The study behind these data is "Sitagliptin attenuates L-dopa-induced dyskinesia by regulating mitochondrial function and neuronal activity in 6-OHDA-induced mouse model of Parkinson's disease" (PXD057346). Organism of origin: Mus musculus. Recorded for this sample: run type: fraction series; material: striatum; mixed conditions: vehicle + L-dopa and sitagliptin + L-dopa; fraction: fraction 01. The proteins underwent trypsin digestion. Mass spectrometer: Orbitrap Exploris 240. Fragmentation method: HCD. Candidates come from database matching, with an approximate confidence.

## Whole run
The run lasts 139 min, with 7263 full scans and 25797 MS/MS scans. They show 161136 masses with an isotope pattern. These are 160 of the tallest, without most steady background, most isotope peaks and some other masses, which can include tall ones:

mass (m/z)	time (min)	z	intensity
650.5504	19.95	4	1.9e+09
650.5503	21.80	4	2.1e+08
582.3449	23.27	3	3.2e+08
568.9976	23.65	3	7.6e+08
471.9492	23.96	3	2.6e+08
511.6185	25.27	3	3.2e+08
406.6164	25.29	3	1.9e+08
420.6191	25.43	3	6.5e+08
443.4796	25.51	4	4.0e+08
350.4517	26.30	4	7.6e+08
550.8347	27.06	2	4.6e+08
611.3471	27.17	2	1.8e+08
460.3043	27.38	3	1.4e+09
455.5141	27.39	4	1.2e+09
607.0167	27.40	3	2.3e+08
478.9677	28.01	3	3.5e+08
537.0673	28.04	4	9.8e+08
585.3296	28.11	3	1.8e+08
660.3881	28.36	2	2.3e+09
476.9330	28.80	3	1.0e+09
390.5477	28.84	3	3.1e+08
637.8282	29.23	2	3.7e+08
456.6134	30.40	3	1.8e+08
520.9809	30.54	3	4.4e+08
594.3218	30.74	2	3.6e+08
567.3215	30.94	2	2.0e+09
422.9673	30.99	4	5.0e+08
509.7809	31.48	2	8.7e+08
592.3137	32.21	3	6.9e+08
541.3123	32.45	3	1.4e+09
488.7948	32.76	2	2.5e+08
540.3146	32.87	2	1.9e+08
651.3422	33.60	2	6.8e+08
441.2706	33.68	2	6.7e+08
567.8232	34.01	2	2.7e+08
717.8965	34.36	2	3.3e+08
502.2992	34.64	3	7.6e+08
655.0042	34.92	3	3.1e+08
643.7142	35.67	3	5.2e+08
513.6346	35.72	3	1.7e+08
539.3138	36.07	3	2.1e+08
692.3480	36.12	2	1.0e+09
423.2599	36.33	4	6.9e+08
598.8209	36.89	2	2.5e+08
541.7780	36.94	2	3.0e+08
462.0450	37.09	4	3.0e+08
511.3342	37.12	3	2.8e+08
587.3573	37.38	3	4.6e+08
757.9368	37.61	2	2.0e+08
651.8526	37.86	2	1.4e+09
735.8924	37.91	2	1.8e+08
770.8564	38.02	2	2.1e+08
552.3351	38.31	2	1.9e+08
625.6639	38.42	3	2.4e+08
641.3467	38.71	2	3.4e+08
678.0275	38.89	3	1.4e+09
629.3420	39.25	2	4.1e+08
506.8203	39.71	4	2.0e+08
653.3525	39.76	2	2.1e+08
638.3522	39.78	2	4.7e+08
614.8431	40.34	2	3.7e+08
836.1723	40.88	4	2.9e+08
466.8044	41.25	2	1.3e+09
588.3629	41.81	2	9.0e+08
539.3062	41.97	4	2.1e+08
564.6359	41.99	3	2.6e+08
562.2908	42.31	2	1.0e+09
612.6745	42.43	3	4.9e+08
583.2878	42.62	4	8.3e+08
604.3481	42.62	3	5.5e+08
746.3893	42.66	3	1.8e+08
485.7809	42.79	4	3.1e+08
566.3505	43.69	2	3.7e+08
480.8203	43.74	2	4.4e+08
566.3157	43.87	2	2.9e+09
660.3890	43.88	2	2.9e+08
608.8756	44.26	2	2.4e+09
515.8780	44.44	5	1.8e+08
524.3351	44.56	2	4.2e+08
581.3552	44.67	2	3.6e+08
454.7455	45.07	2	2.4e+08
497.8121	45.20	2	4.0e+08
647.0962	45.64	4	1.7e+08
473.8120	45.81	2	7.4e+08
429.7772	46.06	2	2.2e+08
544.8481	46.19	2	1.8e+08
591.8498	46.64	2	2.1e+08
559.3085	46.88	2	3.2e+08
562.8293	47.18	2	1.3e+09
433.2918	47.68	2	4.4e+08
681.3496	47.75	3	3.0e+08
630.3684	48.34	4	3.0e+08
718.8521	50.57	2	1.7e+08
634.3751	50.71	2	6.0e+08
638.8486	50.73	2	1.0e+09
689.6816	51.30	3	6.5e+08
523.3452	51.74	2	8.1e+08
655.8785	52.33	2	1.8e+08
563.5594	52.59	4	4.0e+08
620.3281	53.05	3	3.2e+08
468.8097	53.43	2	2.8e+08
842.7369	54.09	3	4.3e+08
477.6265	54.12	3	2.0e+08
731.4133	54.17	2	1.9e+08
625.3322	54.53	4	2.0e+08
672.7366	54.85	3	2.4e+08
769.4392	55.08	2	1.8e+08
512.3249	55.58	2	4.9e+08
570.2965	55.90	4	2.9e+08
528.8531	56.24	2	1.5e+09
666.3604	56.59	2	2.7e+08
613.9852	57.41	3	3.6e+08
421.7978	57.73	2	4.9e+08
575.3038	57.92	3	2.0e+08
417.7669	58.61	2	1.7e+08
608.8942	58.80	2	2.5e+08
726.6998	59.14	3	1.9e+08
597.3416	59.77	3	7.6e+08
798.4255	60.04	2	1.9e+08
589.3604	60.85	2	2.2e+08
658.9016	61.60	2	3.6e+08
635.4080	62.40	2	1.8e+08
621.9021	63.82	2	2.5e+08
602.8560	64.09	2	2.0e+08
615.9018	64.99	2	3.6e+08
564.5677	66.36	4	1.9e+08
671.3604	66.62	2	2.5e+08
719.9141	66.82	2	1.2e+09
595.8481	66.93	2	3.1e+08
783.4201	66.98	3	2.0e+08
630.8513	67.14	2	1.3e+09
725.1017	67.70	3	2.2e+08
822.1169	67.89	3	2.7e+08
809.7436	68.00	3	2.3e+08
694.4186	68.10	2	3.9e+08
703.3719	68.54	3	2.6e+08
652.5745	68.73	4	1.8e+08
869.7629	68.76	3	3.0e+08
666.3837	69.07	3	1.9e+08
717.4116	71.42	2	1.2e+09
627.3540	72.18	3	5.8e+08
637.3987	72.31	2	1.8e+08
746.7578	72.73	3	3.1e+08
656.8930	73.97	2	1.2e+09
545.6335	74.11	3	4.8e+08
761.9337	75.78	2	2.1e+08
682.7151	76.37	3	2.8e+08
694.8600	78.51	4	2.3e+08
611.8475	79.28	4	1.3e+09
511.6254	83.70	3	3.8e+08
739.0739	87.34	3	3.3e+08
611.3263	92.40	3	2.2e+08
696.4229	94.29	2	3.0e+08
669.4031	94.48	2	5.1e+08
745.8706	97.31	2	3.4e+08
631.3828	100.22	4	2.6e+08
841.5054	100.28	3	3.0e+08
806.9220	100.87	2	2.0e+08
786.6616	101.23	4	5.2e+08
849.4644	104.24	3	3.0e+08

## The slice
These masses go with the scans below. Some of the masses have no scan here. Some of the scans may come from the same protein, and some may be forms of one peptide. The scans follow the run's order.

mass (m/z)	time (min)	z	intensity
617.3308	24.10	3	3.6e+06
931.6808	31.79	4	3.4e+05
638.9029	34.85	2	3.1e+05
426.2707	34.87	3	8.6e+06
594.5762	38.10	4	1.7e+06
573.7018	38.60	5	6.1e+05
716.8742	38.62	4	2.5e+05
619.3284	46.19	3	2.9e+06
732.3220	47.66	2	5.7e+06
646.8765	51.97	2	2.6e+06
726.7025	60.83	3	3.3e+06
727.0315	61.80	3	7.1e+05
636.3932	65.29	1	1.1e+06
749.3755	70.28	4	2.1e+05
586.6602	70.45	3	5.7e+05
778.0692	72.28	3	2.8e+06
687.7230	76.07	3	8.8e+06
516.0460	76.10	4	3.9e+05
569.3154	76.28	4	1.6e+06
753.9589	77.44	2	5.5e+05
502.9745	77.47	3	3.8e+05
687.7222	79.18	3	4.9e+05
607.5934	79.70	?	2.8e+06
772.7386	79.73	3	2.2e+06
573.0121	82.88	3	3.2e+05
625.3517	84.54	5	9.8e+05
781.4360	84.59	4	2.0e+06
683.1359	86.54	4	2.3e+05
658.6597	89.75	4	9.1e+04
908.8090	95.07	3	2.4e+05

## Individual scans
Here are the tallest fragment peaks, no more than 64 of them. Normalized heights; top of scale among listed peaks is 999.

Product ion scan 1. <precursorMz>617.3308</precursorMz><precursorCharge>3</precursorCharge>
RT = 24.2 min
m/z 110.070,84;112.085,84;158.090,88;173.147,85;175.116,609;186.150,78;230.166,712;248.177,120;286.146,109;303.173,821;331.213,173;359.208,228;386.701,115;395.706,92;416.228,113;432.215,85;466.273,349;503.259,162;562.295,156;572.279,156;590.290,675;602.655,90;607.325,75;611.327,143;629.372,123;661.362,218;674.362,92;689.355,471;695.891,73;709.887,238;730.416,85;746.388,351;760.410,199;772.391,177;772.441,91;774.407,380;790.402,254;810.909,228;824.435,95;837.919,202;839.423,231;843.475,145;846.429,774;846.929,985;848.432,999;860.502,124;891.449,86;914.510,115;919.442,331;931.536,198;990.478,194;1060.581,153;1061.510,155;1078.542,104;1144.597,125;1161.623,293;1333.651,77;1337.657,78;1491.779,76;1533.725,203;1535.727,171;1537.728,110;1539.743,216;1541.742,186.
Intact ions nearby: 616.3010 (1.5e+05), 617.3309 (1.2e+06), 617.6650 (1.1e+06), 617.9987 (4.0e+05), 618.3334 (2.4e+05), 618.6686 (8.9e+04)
Possible peptides:
- [+229.1629]-EGSSVTEAAK[+229.1629]EQR, probability 99%
Protein: Band 4.1-like protein 3 (Epb41l3, Q9WV92)
Assignments: 112.085 = imm(R-NH3) | 158.090 = y1-NH3 | 175.116 = y1 | 230.166 = intact tag | 286.146 = y2-NH3 | 303.173 = y2 | 331.213 = a1 | 359.208 = b1 | 416.228 = b2 | 432.215 = y3 | 466.273 = y6^2 | 503.259 = b3 | 562.295 = a4 | 572.279 = b4-H2O | 590.290 = b4 | 611.327 = precursor-H2O^3 | 629.372 = int EAAK[+229.1629] | 661.362 = a5 | 674.362 = y10^2 | 689.355 = b5 | 709.887 = b10^2 | 746.388 = y12^2 | 772.391 = b6-H2O | 772.441 = y4-NH3 | 774.407 = b11^2 | 790.402 = b6 | 843.475 = y5-NH3 | 860.502 = y5 | 891.449 = a7 | 914.510 = y6-NH3 | 919.442 = b7 | 931.536 = y6 | 990.478 = b8 | 1060.581 = y7 | 1061.510 = b9 | 1144.597 = y8-NH3 | 1161.623 = y8 | 1491.779 = y12

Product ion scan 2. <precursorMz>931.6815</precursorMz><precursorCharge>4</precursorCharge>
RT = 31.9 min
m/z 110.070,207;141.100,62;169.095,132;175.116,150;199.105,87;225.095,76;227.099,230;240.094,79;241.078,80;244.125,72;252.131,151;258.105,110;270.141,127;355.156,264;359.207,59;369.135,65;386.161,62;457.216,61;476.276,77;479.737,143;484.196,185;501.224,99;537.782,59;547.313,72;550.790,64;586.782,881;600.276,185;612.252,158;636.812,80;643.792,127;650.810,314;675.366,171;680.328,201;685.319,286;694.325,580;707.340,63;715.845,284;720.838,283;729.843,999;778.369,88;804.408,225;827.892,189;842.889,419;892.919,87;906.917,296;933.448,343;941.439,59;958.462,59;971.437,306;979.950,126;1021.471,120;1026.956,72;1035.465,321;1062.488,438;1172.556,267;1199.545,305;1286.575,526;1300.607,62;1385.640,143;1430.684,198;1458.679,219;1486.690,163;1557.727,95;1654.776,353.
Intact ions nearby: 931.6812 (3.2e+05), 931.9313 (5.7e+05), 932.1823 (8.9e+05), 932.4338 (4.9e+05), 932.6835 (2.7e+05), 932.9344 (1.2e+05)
Possible peptides:
- [+229.1629]-EQRGEEVDQSAPEQEQPATVSHEEEQASTIR, probability 99%
Protein: Band 4.1-like protein 3 (Epb41l3, Q9WV92)
Assignments: 110.070 = imm(H) | 141.100 = int AP-CO | 169.095 = int AP | 175.116 = y1 | 199.105 = int PE-CO | 225.095 = int SH | 227.099 = int PE | 240.094 = int EQ-H2O | 252.131 = int PAT-H2O | 258.105 = int EQ | 270.141 = int PAT | 355.156 = int PEQ | 359.207 = b1 | 386.161 = int QEQ | 476.276 = y4 | 479.737 = b6^2 | 484.196 = int PEQE | 547.313 = y5 | 586.782 = b8^2 | 600.276 = y10^2 | 612.252 = int PEQEQ | 643.792 = y11^2 | 650.810 = b9^2 | 675.366 = y6 | 685.319 = b10-H2O^2 | 694.325 = b10^2 | 720.838 = b11-H2O^2 | 729.843 = b11^2 | 778.369 = b12^2 | 804.408 = y7 | 827.892 = y15^2 | 842.889 = b13^2 | 906.917 = b14^2 | 933.448 = y8 | 941.439 = b6-NH3 | 958.462 = b6 | 971.437 = b15^2 | 1026.956 = b16-NH3^2 | 1035.465 = b16^2 | 1062.488 = y9 | 1172.556 = b8 | 1199.545 = y10 | 1286.575 = y11 | 1300.607 = b9 | 1385.640 = y12 | 1430.684 = a11 | 1458.679 = b11 | 1486.690 = y13 | 1557.727 = y14 | 1654.776 = y15

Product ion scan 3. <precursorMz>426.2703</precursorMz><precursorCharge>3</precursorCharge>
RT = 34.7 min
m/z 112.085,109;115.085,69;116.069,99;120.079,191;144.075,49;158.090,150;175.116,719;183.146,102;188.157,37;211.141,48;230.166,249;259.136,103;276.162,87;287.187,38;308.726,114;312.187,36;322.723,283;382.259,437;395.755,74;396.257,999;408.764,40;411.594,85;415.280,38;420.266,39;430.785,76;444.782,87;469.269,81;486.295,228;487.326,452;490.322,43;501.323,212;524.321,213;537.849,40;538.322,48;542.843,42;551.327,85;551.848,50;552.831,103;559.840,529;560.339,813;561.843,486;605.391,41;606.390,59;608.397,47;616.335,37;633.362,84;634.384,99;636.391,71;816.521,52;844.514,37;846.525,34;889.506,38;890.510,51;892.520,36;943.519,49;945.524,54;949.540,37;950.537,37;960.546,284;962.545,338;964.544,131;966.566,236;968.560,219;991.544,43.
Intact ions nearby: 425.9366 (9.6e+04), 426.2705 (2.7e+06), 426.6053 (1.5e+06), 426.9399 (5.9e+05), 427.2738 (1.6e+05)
Possible peptides:
- [+229.1629]-GK[+229.1629]FPITR, probability 99%
Protein: Disks large-associated protein 2 (Dlgap2, Q8BJ42)
Assignments: 112.085 = imm(R-NH3) | 120.079 = imm(F) | 158.090 = y1-NH3 | 175.116 = y1 | 230.166 = intact tag | 259.136 = y2-NH3 | 276.162 = y2 | 287.187 = b1 | 312.187 = int PIT | 322.723 = b2^2 | 396.257 = b3^2 | 420.266 = precursor-H2O^3 | 444.782 = b4^2 | 469.269 = y4-NH3 | 486.295 = y4 | 501.323 = b5^2 | 542.843 = b6-H2O^2 | 551.848 = b6^2 | 616.335 = y5-NH3 | 633.362 = y5

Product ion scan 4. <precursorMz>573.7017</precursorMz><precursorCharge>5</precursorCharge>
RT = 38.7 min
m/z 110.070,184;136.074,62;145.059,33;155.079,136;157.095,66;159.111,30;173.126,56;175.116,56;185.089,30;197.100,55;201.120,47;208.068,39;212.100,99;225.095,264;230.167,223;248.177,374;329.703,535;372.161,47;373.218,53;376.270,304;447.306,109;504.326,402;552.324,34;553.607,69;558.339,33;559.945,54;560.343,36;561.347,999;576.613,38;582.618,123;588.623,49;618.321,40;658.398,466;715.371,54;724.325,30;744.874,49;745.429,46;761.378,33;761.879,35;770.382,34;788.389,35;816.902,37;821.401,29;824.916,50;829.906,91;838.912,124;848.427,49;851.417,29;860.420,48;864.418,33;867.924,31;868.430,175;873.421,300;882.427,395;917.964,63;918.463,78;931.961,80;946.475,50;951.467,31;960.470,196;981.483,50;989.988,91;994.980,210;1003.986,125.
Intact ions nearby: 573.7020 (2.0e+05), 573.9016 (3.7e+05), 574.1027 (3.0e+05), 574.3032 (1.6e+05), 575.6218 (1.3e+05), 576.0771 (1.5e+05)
Possible peptides:
- [+229.1629]-SHFESSTVRVESTSVGSISPGGAK[+229.1629], probability 99%
Protein: Band 4.1-like protein 3 (Epb41l3, Q9WV92)
Assignments: 110.070 = imm(H) | 145.059 = int GS | 155.079 = int PG | 157.095 = int VG | 173.126 = int TV-CO | 185.089 = int SP | 201.120 = int TV | 212.100 = int PGG | 230.167 = intact tag | 329.703 = y5^2 | 373.218 = y6^2 | 376.270 = y1 | 447.306 = y2 | 504.326 = y3 | 561.347 = y4 | 588.623 = b14^3 | 658.398 = y5 | 744.874 = b11^2 | 745.429 = y6 | 788.389 = b12^2 | 829.906 = b13-H2O^2 | 838.912 = b13^2 | 873.421 = b14-H2O^2 | 882.427 = b14^2 | 931.961 = b15^2 | 951.467 = b16-H2O^2 | 960.470 = b16^2 | 994.980 = b17-H2O^2 | 1003.986 = b17^2

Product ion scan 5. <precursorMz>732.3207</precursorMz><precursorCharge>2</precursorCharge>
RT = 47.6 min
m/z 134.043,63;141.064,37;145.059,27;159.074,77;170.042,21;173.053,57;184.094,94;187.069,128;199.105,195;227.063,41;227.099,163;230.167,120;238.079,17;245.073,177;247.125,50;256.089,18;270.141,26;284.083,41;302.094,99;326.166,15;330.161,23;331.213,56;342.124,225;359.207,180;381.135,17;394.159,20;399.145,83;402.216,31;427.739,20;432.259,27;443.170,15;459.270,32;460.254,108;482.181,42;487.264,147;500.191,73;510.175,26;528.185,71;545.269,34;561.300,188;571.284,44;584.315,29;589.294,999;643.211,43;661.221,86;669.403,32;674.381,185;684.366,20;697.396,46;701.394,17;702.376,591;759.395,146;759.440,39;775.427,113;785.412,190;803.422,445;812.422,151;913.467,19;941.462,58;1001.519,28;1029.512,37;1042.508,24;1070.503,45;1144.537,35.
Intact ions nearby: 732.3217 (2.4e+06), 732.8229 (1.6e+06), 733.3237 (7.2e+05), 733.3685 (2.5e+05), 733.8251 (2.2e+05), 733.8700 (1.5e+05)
Possible peptides:
- [+229.1629]-ETEITPEDGED, probability 99%
Protein: Band 4.1-like protein 3 (Epb41l3, Q9WV92)
Assignments: 134.043 = y1 | 145.059 = int DG-CO | 159.074 = int GE-CO | 173.053 = int DG | 187.069 = int GE | 199.105 = int TP | 227.099 = int PE | 230.167 = intact tag | 245.073 = y2-H2O | 302.094 = y3-H2O | 331.213 = a1 | 342.124 = int PED | 359.207 = b1 | 399.145 = int PEDG | 432.259 = a2 | 443.170 = int TPED | 460.254 = b2 | 528.185 = int PEDGE | 561.300 = a3 | 571.284 = b3-H2O | 589.294 = b3 | 643.211 = y6-H2O | 661.221 = y6 | 674.381 = a4 | 684.366 = b4-H2O | 702.376 = b4 | 775.427 = a5 | 785.412 = b5-H2O | 803.422 = b5 | 1001.519 = a7 | 1029.512 = b7 | 1144.537 = b8

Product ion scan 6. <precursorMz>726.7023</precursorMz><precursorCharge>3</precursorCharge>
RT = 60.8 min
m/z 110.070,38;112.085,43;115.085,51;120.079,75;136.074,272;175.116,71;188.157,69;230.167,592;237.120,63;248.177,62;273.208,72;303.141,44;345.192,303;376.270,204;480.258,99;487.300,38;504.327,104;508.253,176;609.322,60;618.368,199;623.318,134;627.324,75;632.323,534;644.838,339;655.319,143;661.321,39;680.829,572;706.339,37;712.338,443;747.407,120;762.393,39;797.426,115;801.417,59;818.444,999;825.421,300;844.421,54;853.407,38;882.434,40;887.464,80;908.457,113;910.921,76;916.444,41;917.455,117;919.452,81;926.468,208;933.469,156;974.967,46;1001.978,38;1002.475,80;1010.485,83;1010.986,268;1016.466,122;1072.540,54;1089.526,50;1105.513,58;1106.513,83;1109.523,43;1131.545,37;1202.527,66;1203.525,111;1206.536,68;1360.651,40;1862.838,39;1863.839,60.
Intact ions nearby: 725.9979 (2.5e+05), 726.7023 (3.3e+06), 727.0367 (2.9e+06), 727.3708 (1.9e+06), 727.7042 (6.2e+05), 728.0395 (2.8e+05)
Possible peptides:
- [+229.1629]-DYFGLTYRDAENQK[+229.1629], probability 99%
Protein: Band 4.1-like protein 3 (Epb41l3, Q9WV92)
Assignments: 112.085 = imm(R-NH3) | 120.079 = imm(F) | 136.074 = imm(Y) | 230.167 = intact tag | 345.192 = b1 | 376.270 = y1 | 480.258 = a2 | 487.300 = y2-NH3 | 504.327 = y2 | 508.253 = b2 | 618.368 = y3 | 623.318 = b8^2 | 627.324 = a3 | 655.319 = b3 | 680.829 = b9^2 | 712.338 = b4 | 747.407 = y4 | 762.393 = y11^2 | 797.426 = a5 | 801.417 = y5-NH3 | 818.444 = y5 | 825.421 = b5 | 908.457 = b6-H2O | 916.444 = y6-NH3 | 917.455 = y13^2 | 926.468 = b6 | 933.469 = y6 | 1072.540 = y7-NH3 | 1089.526 = b7 | 1360.651 = b9

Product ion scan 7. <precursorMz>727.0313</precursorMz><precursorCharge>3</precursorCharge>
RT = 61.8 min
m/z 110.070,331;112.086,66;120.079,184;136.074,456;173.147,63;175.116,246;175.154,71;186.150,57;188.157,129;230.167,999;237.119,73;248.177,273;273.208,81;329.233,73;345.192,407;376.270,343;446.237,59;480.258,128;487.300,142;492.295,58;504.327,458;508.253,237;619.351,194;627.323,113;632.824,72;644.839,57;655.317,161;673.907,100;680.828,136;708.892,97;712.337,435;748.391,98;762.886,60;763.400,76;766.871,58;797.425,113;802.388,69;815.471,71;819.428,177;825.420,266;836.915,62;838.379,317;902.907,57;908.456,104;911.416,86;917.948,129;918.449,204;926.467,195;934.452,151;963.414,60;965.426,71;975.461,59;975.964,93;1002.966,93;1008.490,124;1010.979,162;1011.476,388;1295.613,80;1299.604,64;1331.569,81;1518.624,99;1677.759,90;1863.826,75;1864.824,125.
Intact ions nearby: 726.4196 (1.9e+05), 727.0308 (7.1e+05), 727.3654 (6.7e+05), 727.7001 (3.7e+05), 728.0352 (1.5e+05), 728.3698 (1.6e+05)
Relative to scan 6, this peptide measures about 0.99 Da heavier. Recurring here: that scan's b2, b3, b4, b5, b6, b9^2, y1 and y2. Moved by the same mass, divided by the ion's charge: that scan's y3 to 619.351, y4 to 748.391, y5 to 819.428, y6 to 934.452, y11^2 to 762.886.
Possible peptides:
- [+229.1629]-DYFGLTYRDAEN[+0.9840]QK[+229.1629], probability 99%
Protein: Band 4.1-like protein 3 (Epb41l3, Q9WV92)
Assignments: 112.086 = imm(R-NH3) | 120.079 = imm(F) | 136.074 = imm(Y) | 230.167 = intact tag | 345.192 = b1 | 376.270 = y1 | 480.258 = a2 | 487.300 = y2-NH3 | 504.327 = y2 | 508.253 = b2 | 619.351 = y3 | 627.323 = a3 | 655.317 = b3 | 680.828 = b9^2 | 712.337 = b4 | 748.391 = y4 | 762.886 = y11^2 | 797.425 = a5 | 819.428 = y5 | 825.420 = b5 | 838.379 = b12^2 | 908.456 = b6-H2O | 917.948 = y13^2 | 918.449 = y13^2 iso1 | 926.467 = b6 | 934.452 = y6

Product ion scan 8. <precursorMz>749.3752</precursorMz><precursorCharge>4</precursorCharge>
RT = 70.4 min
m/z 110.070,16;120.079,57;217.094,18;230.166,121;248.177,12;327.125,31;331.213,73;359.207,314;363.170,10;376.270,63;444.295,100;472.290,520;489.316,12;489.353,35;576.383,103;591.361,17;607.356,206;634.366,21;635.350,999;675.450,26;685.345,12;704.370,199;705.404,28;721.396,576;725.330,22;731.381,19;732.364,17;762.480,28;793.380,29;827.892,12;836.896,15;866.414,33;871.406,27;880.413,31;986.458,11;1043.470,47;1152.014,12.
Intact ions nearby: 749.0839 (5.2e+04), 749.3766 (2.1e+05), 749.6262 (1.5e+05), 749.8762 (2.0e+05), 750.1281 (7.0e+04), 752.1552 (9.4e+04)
Possible peptides:
- [+229.1629]-GHEGDFLIRDSESSPNDFSVSLK[+229.1629], probability 90%
Protein: SH2/SH3 adapter protein Nck1 (Nck1, Q99M51)
Assignments: 110.070 = imm(H) | 120.079 = imm(F) | 230.166 = intact tag | 363.170 = b5^2 | 376.270 = y1 | 489.353 = y2 | 576.383 = y3 | 675.450 = y4 | 685.345 = b10^2 | 725.330 = b5 | 762.480 = y5 | 793.380 = b12^2 | 827.892 = b13-H2O^2 | 836.896 = b13^2 | 871.406 = b14-H2O^2 | 880.413 = b14^2 | 1043.470 = b17^2 | 1152.014 = b19-NH3^2

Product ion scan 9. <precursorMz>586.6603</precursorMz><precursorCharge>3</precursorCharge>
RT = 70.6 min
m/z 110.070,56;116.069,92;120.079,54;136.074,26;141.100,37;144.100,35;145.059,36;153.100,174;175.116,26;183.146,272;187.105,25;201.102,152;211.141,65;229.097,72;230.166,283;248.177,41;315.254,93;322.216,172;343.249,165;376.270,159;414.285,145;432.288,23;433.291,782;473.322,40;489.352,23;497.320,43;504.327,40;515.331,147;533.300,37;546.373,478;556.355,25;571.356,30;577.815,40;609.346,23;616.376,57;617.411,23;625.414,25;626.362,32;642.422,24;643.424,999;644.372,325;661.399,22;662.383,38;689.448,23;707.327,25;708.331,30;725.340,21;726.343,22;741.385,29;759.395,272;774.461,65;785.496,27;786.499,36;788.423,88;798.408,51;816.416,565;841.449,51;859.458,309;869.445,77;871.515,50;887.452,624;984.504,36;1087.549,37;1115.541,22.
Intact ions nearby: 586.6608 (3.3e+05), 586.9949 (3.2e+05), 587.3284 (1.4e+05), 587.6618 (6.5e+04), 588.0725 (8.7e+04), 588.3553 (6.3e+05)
Possible peptides:
- [+229.1629]-IATEN[+0.9840]GAPMPLGK[+229.1629], probability 99%
Protein: Synaptic vesicle 2-related protein (Svop, Q8BFT9)
Assignments: 183.146 = int PL-CO | 201.102 = int PM-CO | 211.141 = int PL | 229.097 = int PM | 230.166 = intact tag | 315.254 = a1 | 322.216 = y4^2 | 343.249 = b1 | 376.270 = y1 | 414.285 = b2 | 433.291 = y2 | 497.320 = b3-H2O | 515.331 = b3 | 546.373 = y3 | 616.376 = a4 | 625.414 = y4-H2O | 626.362 = b4-H2O | 643.424 = y4 | 644.372 = b4 | 741.385 = b5-H2O | 759.395 = b5 | 774.461 = y5 | 788.423 = a6 | 798.408 = b6-H2O | 816.416 = b6 | 859.458 = a7 | 869.445 = b7-H2O | 871.515 = y6 | 887.452 = b7 | 984.504 = b8 | 1087.549 = a9 | 1115.541 = b9

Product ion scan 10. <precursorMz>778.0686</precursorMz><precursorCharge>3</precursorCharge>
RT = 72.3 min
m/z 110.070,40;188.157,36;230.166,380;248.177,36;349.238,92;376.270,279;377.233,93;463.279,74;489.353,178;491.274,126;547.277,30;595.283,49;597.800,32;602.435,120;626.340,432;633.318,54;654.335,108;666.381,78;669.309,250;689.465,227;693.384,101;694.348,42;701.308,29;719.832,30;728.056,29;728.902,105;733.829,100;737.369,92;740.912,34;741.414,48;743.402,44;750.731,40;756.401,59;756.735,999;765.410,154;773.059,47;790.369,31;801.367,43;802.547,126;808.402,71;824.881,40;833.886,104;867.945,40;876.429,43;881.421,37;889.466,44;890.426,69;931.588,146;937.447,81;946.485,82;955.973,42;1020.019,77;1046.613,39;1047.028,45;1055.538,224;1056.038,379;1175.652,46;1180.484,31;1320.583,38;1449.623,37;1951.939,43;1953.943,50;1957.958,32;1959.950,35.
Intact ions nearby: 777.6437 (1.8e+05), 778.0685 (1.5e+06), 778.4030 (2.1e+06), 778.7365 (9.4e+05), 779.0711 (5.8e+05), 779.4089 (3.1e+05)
Possible peptides:
- [+229.1629]-FNYM[+15.9949]AEREDELSLIK[+229.1629], probability 99%
Protein: SH2/SH3 adapter protein Nck1 (Nck1, Q99M51)
Assignments: 230.166 = intact tag | 349.238 = a1 | 376.270 = y1 | 377.233 = b1 | 463.279 = a2 | 489.353 = y2 | 491.274 = b2 | 602.435 = y3 | 626.340 = a3 | 654.335 = b3 | 666.381 = y9^2 | 689.465 = y4 | 701.308 = b9^2 | 737.369 = b4-CH4SO | 756.735 = precursor-CH4SO^3 | 801.367 = b4 | 802.547 = y5 | 808.402 = b5-CH4SO | 931.588 = y6 | 937.447 = b6-CH4SO | 1046.613 = y7 | 1175.652 = y8

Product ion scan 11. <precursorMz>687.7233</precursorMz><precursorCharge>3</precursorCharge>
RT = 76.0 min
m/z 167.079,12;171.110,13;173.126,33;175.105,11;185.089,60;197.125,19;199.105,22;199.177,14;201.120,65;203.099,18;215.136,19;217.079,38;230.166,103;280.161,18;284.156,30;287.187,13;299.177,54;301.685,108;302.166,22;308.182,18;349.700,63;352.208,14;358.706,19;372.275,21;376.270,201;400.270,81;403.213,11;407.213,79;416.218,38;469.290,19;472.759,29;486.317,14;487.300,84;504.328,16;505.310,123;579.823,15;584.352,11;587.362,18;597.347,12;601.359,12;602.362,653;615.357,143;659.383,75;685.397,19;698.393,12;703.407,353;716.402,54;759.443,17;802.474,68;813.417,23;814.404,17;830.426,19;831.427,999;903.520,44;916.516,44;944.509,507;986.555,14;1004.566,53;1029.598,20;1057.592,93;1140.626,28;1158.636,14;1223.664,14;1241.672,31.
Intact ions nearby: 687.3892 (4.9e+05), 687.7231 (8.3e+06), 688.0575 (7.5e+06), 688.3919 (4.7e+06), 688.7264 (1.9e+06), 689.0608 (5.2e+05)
Possible peptides:
- [+229.1629]-GISQTN[+0.9840]LITTVTPEK[+229.1629], probability 99%
Protein: Band 4.1-like protein 3 (Epb41l3, Q9WV92)
Assignments: 171.110 = int TP-CO | 173.126 = int IS-CO | 175.105 = int TT-CO | 185.089 = int TT-H2O | 197.125 = int IT-H2O | 199.105 = int TP | 201.120 = int IS | 203.099 = int TT | 215.136 = int IT | 217.079 = int TN[+0.9840] | 230.166 = intact tag | 284.156 = int TTV-H2O | 287.187 = b1 | 301.685 = y3^2 | 302.166 = int TTV | 352.208 = y4^2 | 372.275 = a2 | 376.270 = y1 | 400.270 = b2 | 403.213 = int TTVT | 469.290 = b3-H2O | 487.300 = b3 | 505.310 = y2 | 584.352 = y3-H2O | 587.362 = a4 | 597.347 = b4-H2O | 602.362 = y3 | 615.357 = b4 | 685.397 = y4-H2O | 698.393 = b5-H2O | 703.407 = y4 | 716.402 = b5 | 802.474 = y5 | 813.417 = b6-H2O | 814.404 = b6-NH3 | 831.427 = b6 | 903.520 = y6 | 916.516 = a7 | 944.509 = b7 | 986.555 = y7-H2O | 1004.566 = y7 | 1029.598 = a8 | 1057.592 = b8 | 1140.626 = b9-H2O | 1158.636 = b9 | 1241.672 = b10-H2O

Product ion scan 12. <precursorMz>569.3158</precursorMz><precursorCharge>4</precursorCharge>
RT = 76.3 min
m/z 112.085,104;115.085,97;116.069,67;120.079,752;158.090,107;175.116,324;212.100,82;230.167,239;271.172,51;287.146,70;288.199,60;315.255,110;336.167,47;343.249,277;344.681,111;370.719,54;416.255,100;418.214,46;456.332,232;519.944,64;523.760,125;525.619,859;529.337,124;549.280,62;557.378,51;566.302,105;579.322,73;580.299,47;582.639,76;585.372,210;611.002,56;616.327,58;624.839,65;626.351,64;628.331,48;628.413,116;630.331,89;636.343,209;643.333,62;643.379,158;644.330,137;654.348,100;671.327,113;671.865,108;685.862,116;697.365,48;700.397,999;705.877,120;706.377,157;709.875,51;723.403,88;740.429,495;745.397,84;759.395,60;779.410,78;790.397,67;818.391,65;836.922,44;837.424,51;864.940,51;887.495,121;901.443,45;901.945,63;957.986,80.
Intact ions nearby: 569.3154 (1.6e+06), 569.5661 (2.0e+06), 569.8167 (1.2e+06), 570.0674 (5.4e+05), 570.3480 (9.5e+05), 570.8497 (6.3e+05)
Possible peptides:
- [+229.1629]-LLEDFRNNRFPNLQLR, probability 99%
Protein: Pumilio homolog 2 (Pum2, Q80U58)
Assignments: 112.085 = imm(R-NH3) | 120.079 = imm(F) | 158.090 = y1-NH3 | 175.116 = y1 | 212.100 = int PN | 230.167 = intact tag | 271.172 = y2-NH3 | 288.199 = y2 | 315.255 = a1 | 343.249 = b1 | 370.719 = y6^2 | 416.255 = y3 | 418.214 = int FRN | 456.332 = b2 | 525.619 = y12^3 | 529.337 = y4 | 557.378 = a3 | 579.322 = y9^2 | 582.639 = b12^3 | 585.372 = b3 | 616.327 = b8^2 | 626.351 = y5-NH3 | 636.343 = y10^2 | 643.379 = y5 | 685.862 = b9-NH3^2 | 700.397 = b4 | 705.877 = y11-NH3^2 | 706.377 = y11-NH3^2 iso1 | 723.403 = y6-NH3 | 740.429 = y6 | 759.395 = b10-NH3^2 | 779.410 = y12-NH3^2 | 836.922 = y13-NH3^2 | 837.424 = y13-NH3^2 iso1 | 864.940 = b12-NH3^2 | 887.495 = y7 | 901.443 = y14-NH3^2 | 901.945 = y14-NH3^2 iso1 | 957.986 = y15-NH3^2

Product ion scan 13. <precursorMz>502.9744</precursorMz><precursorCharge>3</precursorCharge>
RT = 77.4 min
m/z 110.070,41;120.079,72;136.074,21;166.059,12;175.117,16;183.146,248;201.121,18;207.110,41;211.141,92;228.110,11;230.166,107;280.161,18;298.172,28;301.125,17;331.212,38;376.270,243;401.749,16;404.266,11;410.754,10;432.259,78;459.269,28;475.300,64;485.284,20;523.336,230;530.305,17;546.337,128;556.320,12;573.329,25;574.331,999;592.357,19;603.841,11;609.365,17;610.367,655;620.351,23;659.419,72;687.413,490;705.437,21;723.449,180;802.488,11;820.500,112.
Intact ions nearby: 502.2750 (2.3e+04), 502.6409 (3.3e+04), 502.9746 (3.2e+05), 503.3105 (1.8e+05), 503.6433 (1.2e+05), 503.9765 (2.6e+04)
Possible peptides:
- [+229.1629]-TTAALPLSFK[+229.1629], probability 99%
Protein: Muscarinic acetylcholine receptor M3 (Chrm3, Q9ERZ3)
Assignments: 120.079 = imm(F) | 183.146 = int LP-CO | 201.121 = int LS | 211.141 = int LP | 230.166 = intact tag | 280.161 = int PLS-H2O | 298.172 = int PLS | 331.212 = b1 | 376.270 = y1 | 401.749 = y5-H2O^2 | 404.266 = a2 | 410.754 = y5^2 | 432.259 = b2 | 475.300 = a3 | 485.284 = b3-H2O | 523.336 = y2 | 546.337 = a4 | 556.320 = b4-H2O | 574.331 = b4 | 592.357 = y3-H2O | 610.367 = y3 | 659.419 = a5 | 687.413 = b5 | 705.437 = y4-H2O | 723.449 = y4 | 802.488 = y5-H2O | 820.500 = y5

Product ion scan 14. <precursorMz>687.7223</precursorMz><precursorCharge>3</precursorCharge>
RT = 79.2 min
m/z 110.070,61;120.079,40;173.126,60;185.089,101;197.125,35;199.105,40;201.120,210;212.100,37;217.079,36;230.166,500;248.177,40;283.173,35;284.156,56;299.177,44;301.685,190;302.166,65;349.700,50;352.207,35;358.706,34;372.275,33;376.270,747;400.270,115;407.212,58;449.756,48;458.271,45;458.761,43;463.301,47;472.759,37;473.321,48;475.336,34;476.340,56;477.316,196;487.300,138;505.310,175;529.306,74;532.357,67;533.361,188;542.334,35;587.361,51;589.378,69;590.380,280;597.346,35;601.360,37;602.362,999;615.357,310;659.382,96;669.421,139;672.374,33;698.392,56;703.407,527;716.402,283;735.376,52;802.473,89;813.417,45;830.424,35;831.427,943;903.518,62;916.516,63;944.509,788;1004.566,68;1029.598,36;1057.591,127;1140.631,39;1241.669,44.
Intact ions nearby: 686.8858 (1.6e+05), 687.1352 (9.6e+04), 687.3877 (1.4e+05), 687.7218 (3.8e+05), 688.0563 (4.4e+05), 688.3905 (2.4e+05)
Same precursor as scan 11, but 3 min later. Shared peaks include scan 11's y2, y3, y3^2, y4, y4^2, y5, y6 and y7.
Possible peptides:
- [+229.1629]-GISQTN[+0.9840]LITTVTPEK[+229.1629], probability 99%
Protein: Band 4.1-like protein 3 (Epb41l3, Q9WV92)
Assignments: 173.126 = int IS-CO | 199.105 = int TP | 201.120 = int IS | 217.079 = int TN[+0.9840] | 230.166 = intact tag | 284.156 = int TTV-H2O | 301.685 = y3^2 | 302.166 = int TTV | 352.207 = y4^2 | 372.275 = a2 | 376.270 = y1 | 400.270 = b2 | 487.300 = b3 | 505.310 = y2 | 587.361 = a4 | 597.346 = b4-H2O | 602.362 = y3 | 615.357 = b4 | 698.392 = b5-H2O | 703.407 = y4 | 716.402 = b5 | 802.473 = y5 | 813.417 = b6-H2O | 831.427 = b6 | 903.518 = y6 | 916.516 = a7 | 944.509 = b7 | 1004.566 = y7 | 1029.598 = a8 | 1057.591 = b8 | 1140.631 = b9-H2O | 1241.669 = b10-H2O

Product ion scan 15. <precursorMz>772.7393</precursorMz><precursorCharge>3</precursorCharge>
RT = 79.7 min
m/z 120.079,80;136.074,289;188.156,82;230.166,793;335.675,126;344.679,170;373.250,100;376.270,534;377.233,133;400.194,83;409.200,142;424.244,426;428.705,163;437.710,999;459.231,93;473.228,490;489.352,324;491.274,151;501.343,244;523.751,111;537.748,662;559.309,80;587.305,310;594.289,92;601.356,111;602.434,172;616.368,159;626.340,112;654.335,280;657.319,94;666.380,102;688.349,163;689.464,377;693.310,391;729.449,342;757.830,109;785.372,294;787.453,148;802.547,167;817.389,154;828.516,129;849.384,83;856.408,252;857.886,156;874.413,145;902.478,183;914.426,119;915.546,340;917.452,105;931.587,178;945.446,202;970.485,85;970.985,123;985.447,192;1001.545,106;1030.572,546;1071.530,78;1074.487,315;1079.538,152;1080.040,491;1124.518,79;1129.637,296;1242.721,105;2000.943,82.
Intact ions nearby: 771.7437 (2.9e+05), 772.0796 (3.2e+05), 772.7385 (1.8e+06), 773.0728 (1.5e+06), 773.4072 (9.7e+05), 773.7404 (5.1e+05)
Against scan 10, the neutral mass is about 15.99 Da lighter. Shared peaks include that scan's b3, y1, y2, y3, y4, y5, y6 and y9^2. Moved by the same mass, divided by the ion's charge: scan 10's b4 to 785.372, b9^2 to 693.310.
Possible peptides:
- [+229.1629]-FNYMAEREDELSLIK[+229.1629], probability 99%
Protein: SH2/SH3 adapter protein Nck1 (Nck1, Q99M51)
Assignments: 120.079 = imm(F) | 136.074 = imm(Y) | 230.166 = intact tag | 376.270 = y1 | 377.233 = b1 | 489.352 = y2 | 491.274 = b2 | 602.434 = y3 | 626.340 = a3 | 654.335 = b3 | 666.380 = y9^2 | 689.464 = y4 | 693.310 = b9^2 | 757.830 = b10^2 | 785.372 = b4 | 802.547 = y5 | 856.408 = b5 | 857.886 = b12^2 | 914.426 = b13^2 | 931.587 = y6 | 970.485 = y14^2 | 970.985 = y14^2 iso1 | 985.447 = b6 | 1124.518 = b7-NH3

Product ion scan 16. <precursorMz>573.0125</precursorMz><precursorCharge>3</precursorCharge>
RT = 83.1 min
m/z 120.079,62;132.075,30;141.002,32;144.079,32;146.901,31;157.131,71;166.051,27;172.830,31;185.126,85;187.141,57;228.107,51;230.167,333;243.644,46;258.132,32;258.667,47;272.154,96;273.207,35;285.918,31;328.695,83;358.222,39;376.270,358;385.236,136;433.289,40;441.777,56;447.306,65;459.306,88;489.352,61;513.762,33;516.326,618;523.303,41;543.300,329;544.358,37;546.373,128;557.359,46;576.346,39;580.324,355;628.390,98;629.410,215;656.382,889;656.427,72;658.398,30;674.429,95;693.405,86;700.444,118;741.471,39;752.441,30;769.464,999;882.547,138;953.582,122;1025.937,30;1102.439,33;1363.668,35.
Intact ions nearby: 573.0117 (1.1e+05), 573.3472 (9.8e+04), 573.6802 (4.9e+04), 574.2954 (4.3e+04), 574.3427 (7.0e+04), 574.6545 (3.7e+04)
Possible peptides:
- [+229.1629]-QQGLLIAALGM[+15.9949]K[+229.1629], probability 99%
Protein: Isoform 2 of N-chimaerin (Chn1, Q91V57-2)
Assignments: 157.131 = int IA-CO | 185.126 = int IA | 230.167 = intact tag | 358.222 = b1 | 376.270 = y1 | 459.306 = y2-CH4SO | 516.326 = y3-CH4SO | 523.303 = y2 | 543.300 = b3 | 580.324 = y3 | 628.390 = a4 | 629.410 = y4-CH4SO | 656.382 = b4 | 693.405 = y4 | 700.444 = y5-CH4SO | 741.471 = a5 | 752.441 = b5-NH3 | 769.464 = b5 | 882.547 = b6 | 953.582 = b7

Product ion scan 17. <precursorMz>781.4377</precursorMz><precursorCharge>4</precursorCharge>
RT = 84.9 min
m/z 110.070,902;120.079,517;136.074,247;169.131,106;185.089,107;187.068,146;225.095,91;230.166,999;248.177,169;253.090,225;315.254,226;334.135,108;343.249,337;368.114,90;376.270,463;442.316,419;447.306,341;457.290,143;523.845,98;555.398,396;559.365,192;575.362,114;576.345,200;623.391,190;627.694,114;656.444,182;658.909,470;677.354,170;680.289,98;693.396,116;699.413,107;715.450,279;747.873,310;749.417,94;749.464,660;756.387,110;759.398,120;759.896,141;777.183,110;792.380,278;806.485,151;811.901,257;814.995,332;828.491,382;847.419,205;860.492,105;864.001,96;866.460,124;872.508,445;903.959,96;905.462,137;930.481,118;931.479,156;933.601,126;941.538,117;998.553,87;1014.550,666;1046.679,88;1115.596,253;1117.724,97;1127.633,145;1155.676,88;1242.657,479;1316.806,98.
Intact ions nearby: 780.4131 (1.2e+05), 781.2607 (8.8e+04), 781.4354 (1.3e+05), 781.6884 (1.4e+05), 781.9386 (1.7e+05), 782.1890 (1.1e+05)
Possible peptides:
- [+229.1629]-IVITGDADIDHDQALAQAIK[+229.1629]EAK[+229.1629], probability 99%
Protein: Band 4.1-like protein 3 (Epb41l3, Q9WV92)
Assignments: 110.070 = imm(H) | 187.068 = int DA | 225.095 = int DH-CO | 230.166 = intact tag | 253.090 = int DH | 315.254 = a1 | 343.249 = b1 | 368.114 = int DHD | 376.270 = y1 | 442.316 = b2 | 447.306 = y2 | 523.845 = y5^2 | 555.398 = b3 | 559.365 = y6^2 | 576.345 = y3 | 623.391 = y7^2 | 627.694 = y13^3 | 656.444 = b4 | 658.909 = y8^2 | 715.450 = y9^2 | 747.873 = b12^2 | 777.183 = precursor-NH3^4 | 806.485 = y11-NH3^2 | 811.901 = b13^2 | 814.995 = y11^2 | 828.491 = b6 | 847.419 = b14^2 | 864.001 = y12-NH3^2 | 872.508 = y12^2 | 903.959 = b15^2 | 930.481 = b16-H2O^2 | 933.601 = y4 | 998.553 = y14^2 | 1014.550 = b8 | 1046.679 = y5 | 1117.724 = y6 | 1127.633 = b9 | 1242.657 = b10 | 1316.806 = y8

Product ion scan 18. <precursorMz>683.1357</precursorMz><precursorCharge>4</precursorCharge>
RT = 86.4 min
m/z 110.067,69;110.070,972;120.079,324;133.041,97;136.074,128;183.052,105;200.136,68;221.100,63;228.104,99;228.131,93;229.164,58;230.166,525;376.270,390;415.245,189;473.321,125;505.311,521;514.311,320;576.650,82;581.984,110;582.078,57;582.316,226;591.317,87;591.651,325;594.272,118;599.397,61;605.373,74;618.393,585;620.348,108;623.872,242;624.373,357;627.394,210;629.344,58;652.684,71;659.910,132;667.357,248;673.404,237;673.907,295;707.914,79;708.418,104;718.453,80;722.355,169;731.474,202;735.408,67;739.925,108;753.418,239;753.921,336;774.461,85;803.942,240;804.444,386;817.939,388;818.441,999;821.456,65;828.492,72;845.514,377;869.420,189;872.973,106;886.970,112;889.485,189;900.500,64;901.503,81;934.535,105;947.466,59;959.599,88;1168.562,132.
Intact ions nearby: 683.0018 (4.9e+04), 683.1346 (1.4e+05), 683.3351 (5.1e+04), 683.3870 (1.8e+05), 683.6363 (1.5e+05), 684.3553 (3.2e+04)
Possible peptides:
- [+229.1629]-GQVLFDK[+229.1629]VC[+57.0215]EHLNLLEK[+229.1629], probability 99%
Protein: Band 4.1-like protein 3 (Epb41l3, Q9WV92)
Assignments: 110.070 = imm(H) | 120.079 = imm(F) | 133.041 = imm(C(cam)) | 200.136 = int QV-CO | 228.131 = int QV | 230.166 = intact tag | 376.270 = y1 | 415.245 = b2 | 505.311 = y2 | 514.311 = b3 | 591.317 = b11^3 | 599.397 = a4 | 618.393 = y3 | 620.348 = int FDK[+229.1629] | 623.872 = b7^2 | 624.373 = b7^2 iso1 | 627.394 = b4 | 673.404 = b8^2 | 673.907 = b8^2 iso1 | 731.474 = y4 | 753.418 = b9^2 | 753.921 = b9^2 iso1 | 774.461 = b5 | 817.939 = b10^2 | 828.492 = y5-NH3 | 845.514 = y5 | 889.485 = b6

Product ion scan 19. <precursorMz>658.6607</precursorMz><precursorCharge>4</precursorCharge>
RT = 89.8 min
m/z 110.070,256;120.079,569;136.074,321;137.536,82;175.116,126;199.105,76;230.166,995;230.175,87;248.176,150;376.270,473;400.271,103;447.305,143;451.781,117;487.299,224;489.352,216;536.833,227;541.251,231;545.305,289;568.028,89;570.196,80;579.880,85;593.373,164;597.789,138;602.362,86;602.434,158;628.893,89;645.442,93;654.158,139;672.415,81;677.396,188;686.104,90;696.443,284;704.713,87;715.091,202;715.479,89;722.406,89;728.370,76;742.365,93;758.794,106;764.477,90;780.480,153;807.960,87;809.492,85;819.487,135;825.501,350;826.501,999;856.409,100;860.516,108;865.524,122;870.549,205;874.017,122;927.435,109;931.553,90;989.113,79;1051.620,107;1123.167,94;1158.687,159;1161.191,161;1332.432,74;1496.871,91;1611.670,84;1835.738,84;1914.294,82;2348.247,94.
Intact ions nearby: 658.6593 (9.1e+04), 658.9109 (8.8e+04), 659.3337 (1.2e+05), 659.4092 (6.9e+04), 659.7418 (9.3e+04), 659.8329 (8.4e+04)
Possible peptides:
- [+229.1629]-SIDK[+229.1629]AVLASK[+229.1629]AEELLK[+229.1629], probability 99%
Protein: Disks large-associated protein 2 (Dlgap2, Q8BJ42)
Assignments: 230.166 = intact tag | 376.270 = y1 | 451.781 = b4^2 | 487.299 = b5^2 | 489.352 = y2 | 536.833 = b6^2 | 545.305 = b3 | 593.373 = b7^2 | 602.434 = y3 | 628.893 = b8^2 | 654.158 = precursor-H2O^4 | 677.396 = b13^3 | 696.443 = y13^3 | 715.091 = b14^3 | 780.480 = y10^2 | 860.516 = y5 | 865.524 = y12^2 | 931.553 = y6

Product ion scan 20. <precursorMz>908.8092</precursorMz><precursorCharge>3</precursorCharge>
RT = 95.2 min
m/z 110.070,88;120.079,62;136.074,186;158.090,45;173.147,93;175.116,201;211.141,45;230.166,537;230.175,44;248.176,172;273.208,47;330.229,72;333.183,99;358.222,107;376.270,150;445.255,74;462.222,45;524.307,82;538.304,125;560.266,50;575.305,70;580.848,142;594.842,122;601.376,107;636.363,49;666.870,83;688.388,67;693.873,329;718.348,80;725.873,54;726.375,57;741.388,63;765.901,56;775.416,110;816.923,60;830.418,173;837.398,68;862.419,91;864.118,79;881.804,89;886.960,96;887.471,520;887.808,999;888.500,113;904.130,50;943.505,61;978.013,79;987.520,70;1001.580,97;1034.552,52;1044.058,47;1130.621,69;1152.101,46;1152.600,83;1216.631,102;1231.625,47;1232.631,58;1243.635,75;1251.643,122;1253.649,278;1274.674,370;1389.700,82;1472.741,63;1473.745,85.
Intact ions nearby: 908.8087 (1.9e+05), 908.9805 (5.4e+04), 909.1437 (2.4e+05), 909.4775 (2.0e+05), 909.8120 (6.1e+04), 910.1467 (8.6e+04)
Possible peptides:
- [+229.1629]-QSSGEK[+229.1629]LM[+15.9949]DGSEILSLLESAR, probability 99%
Protein: Band 4.1-like protein 3 (Epb41l3, Q9WV92)
Assignments: 158.090 = y1-NH3 | 175.116 = y1 | 230.166 = intact tag | 330.229 = a1 | 333.183 = y3 | 358.222 = b1 | 445.255 = b2 | 462.222 = y4 | 538.304 = b6^2 | 575.305 = y5 | 594.842 = b7^2 | 688.388 = y6 | 718.348 = b5 | 725.873 = b9^2 | 726.375 = b9^2 iso1 | 775.416 = y7 | 862.419 = b12^2 | 887.471 = precursor-CH4SO^3 | 887.808 = precursor-CH4SO^3 iso1 | 888.500 = y8 | 1001.580 = y9 | 1130.621 = y10 | 1231.625 = b19-NH3^2 | 1274.674 = y12 | 1389.700 = y13 | 1472.741 = y14-CH4SO | 1473.745 = y14-CH4SO iso1

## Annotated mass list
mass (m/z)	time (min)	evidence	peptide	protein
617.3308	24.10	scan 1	[+229.1629]-EGSSVTEAAK[+229.1629]EQR	Epb41l3
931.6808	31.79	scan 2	[+229.1629]-EQRGEEVDQSAPEQEQPATVSHEEEQASTIR	Epb41l3
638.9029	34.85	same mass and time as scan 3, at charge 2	[+229.1629]-GK[+229.1629]FPITR	Dlgap2
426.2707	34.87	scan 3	[+229.1629]-GK[+229.1629]FPITR	Dlgap2
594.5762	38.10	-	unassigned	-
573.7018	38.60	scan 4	[+229.1629]-SHFESSTVRVESTSVGSISPGGAK[+229.1629]	Epb41l3
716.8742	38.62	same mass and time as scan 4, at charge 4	[+229.1629]-SHFESSTVRVESTSVGSISPGGAK[+229.1629]	Epb41l3
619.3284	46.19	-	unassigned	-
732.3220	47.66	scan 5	[+229.1629]-ETEITPEDGED	Epb41l3
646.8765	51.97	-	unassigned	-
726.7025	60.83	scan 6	[+229.1629]-DYFGLTYRDAENQK[+229.1629]	Epb41l3
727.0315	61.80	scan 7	[+229.1629]-DYFGLTYRDAEN[+0.9840]QK[+229.1629]	Epb41l3
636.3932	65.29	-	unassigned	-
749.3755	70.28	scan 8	[+229.1629]-GHEGDFLIRDSESSPNDFSVSLK[+229.1629]	Nck1
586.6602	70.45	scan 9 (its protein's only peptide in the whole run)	[+229.1629]-IATEN[+0.9840]GAPMPLGK[+229.1629]	Svop (rests on one peptide)
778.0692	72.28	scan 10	[+229.1629]-FNYM[+15.9949]AEREDELSLIK[+229.1629]	Nck1
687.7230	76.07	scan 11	[+229.1629]-GISQTN[+0.9840]LITTVTPEK[+229.1629]	Epb41l3
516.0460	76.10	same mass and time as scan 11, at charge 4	[+229.1629]-GISQTN[+0.9840]LITTVTPEK[+229.1629]	Epb41l3
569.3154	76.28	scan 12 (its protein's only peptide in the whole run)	[+229.1629]-LLEDFRNNRFPNLQLR	Pum2 (rests on one peptide)
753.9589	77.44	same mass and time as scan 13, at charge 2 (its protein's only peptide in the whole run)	[+229.1629]-TTAALPLSFK[+229.1629]	Chrm3 (rests on one peptide)
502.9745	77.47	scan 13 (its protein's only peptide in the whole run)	[+229.1629]-TTAALPLSFK[+229.1629]	Chrm3 (rests on one peptide)
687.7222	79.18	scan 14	[+229.1629]-GISQTN[+0.9840]LITTVTPEK[+229.1629]	Epb41l3
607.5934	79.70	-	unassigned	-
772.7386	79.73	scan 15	[+229.1629]-FNYMAEREDELSLIK[+229.1629]	Nck1
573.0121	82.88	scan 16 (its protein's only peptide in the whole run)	[+229.1629]-QQGLLIAALGM[+15.9949]K[+229.1629]	Chn1 (rests on one peptide)
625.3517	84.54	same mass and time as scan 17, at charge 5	[+229.1629]-IVITGDADIDHDQALAQAIK[+229.1629]EAK[+229.1629]	Epb41l3
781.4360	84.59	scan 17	[+229.1629]-IVITGDADIDHDQALAQAIK[+229.1629]EAK[+229.1629]	Epb41l3
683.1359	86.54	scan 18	[+229.1629]-GQVLFDK[+229.1629]VC[+57.0215]EHLNLLEK[+229.1629]	Epb41l3
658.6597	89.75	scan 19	[+229.1629]-SIDK[+229.1629]AVLASK[+229.1629]AEELLK[+229.1629]	Dlgap2
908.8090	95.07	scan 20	[+229.1629]-QSSGEK[+229.1629]LM[+15.9949]DGSEILSLLESAR	Epb41l3

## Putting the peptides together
- Scans 1, 2, 4, 5, 6, 7, 11, 14, 17, 18 and 20: 9 peptides of Band 4.1-like protein 3 (Epb41l3, Q9WV92). These scans cover residues 140-170, 484-498, 625-645, 737-777, 786-809, 881-903 and 919-929 of its 929 residues.
- Scans 3 and 19: 2 peptides of Disks large-associated protein 2 (Dlgap2, Q8BJ42). These scans cover residues 700-715 and 1003-1009 of its 1059 residues.
- Scans 8, 10 and 15: 2 peptides of SH2/SH3 adapter protein Nck1 (Nck1, Q99M51). These scans cover residues 115-129 and 300-322 of its 377 residues.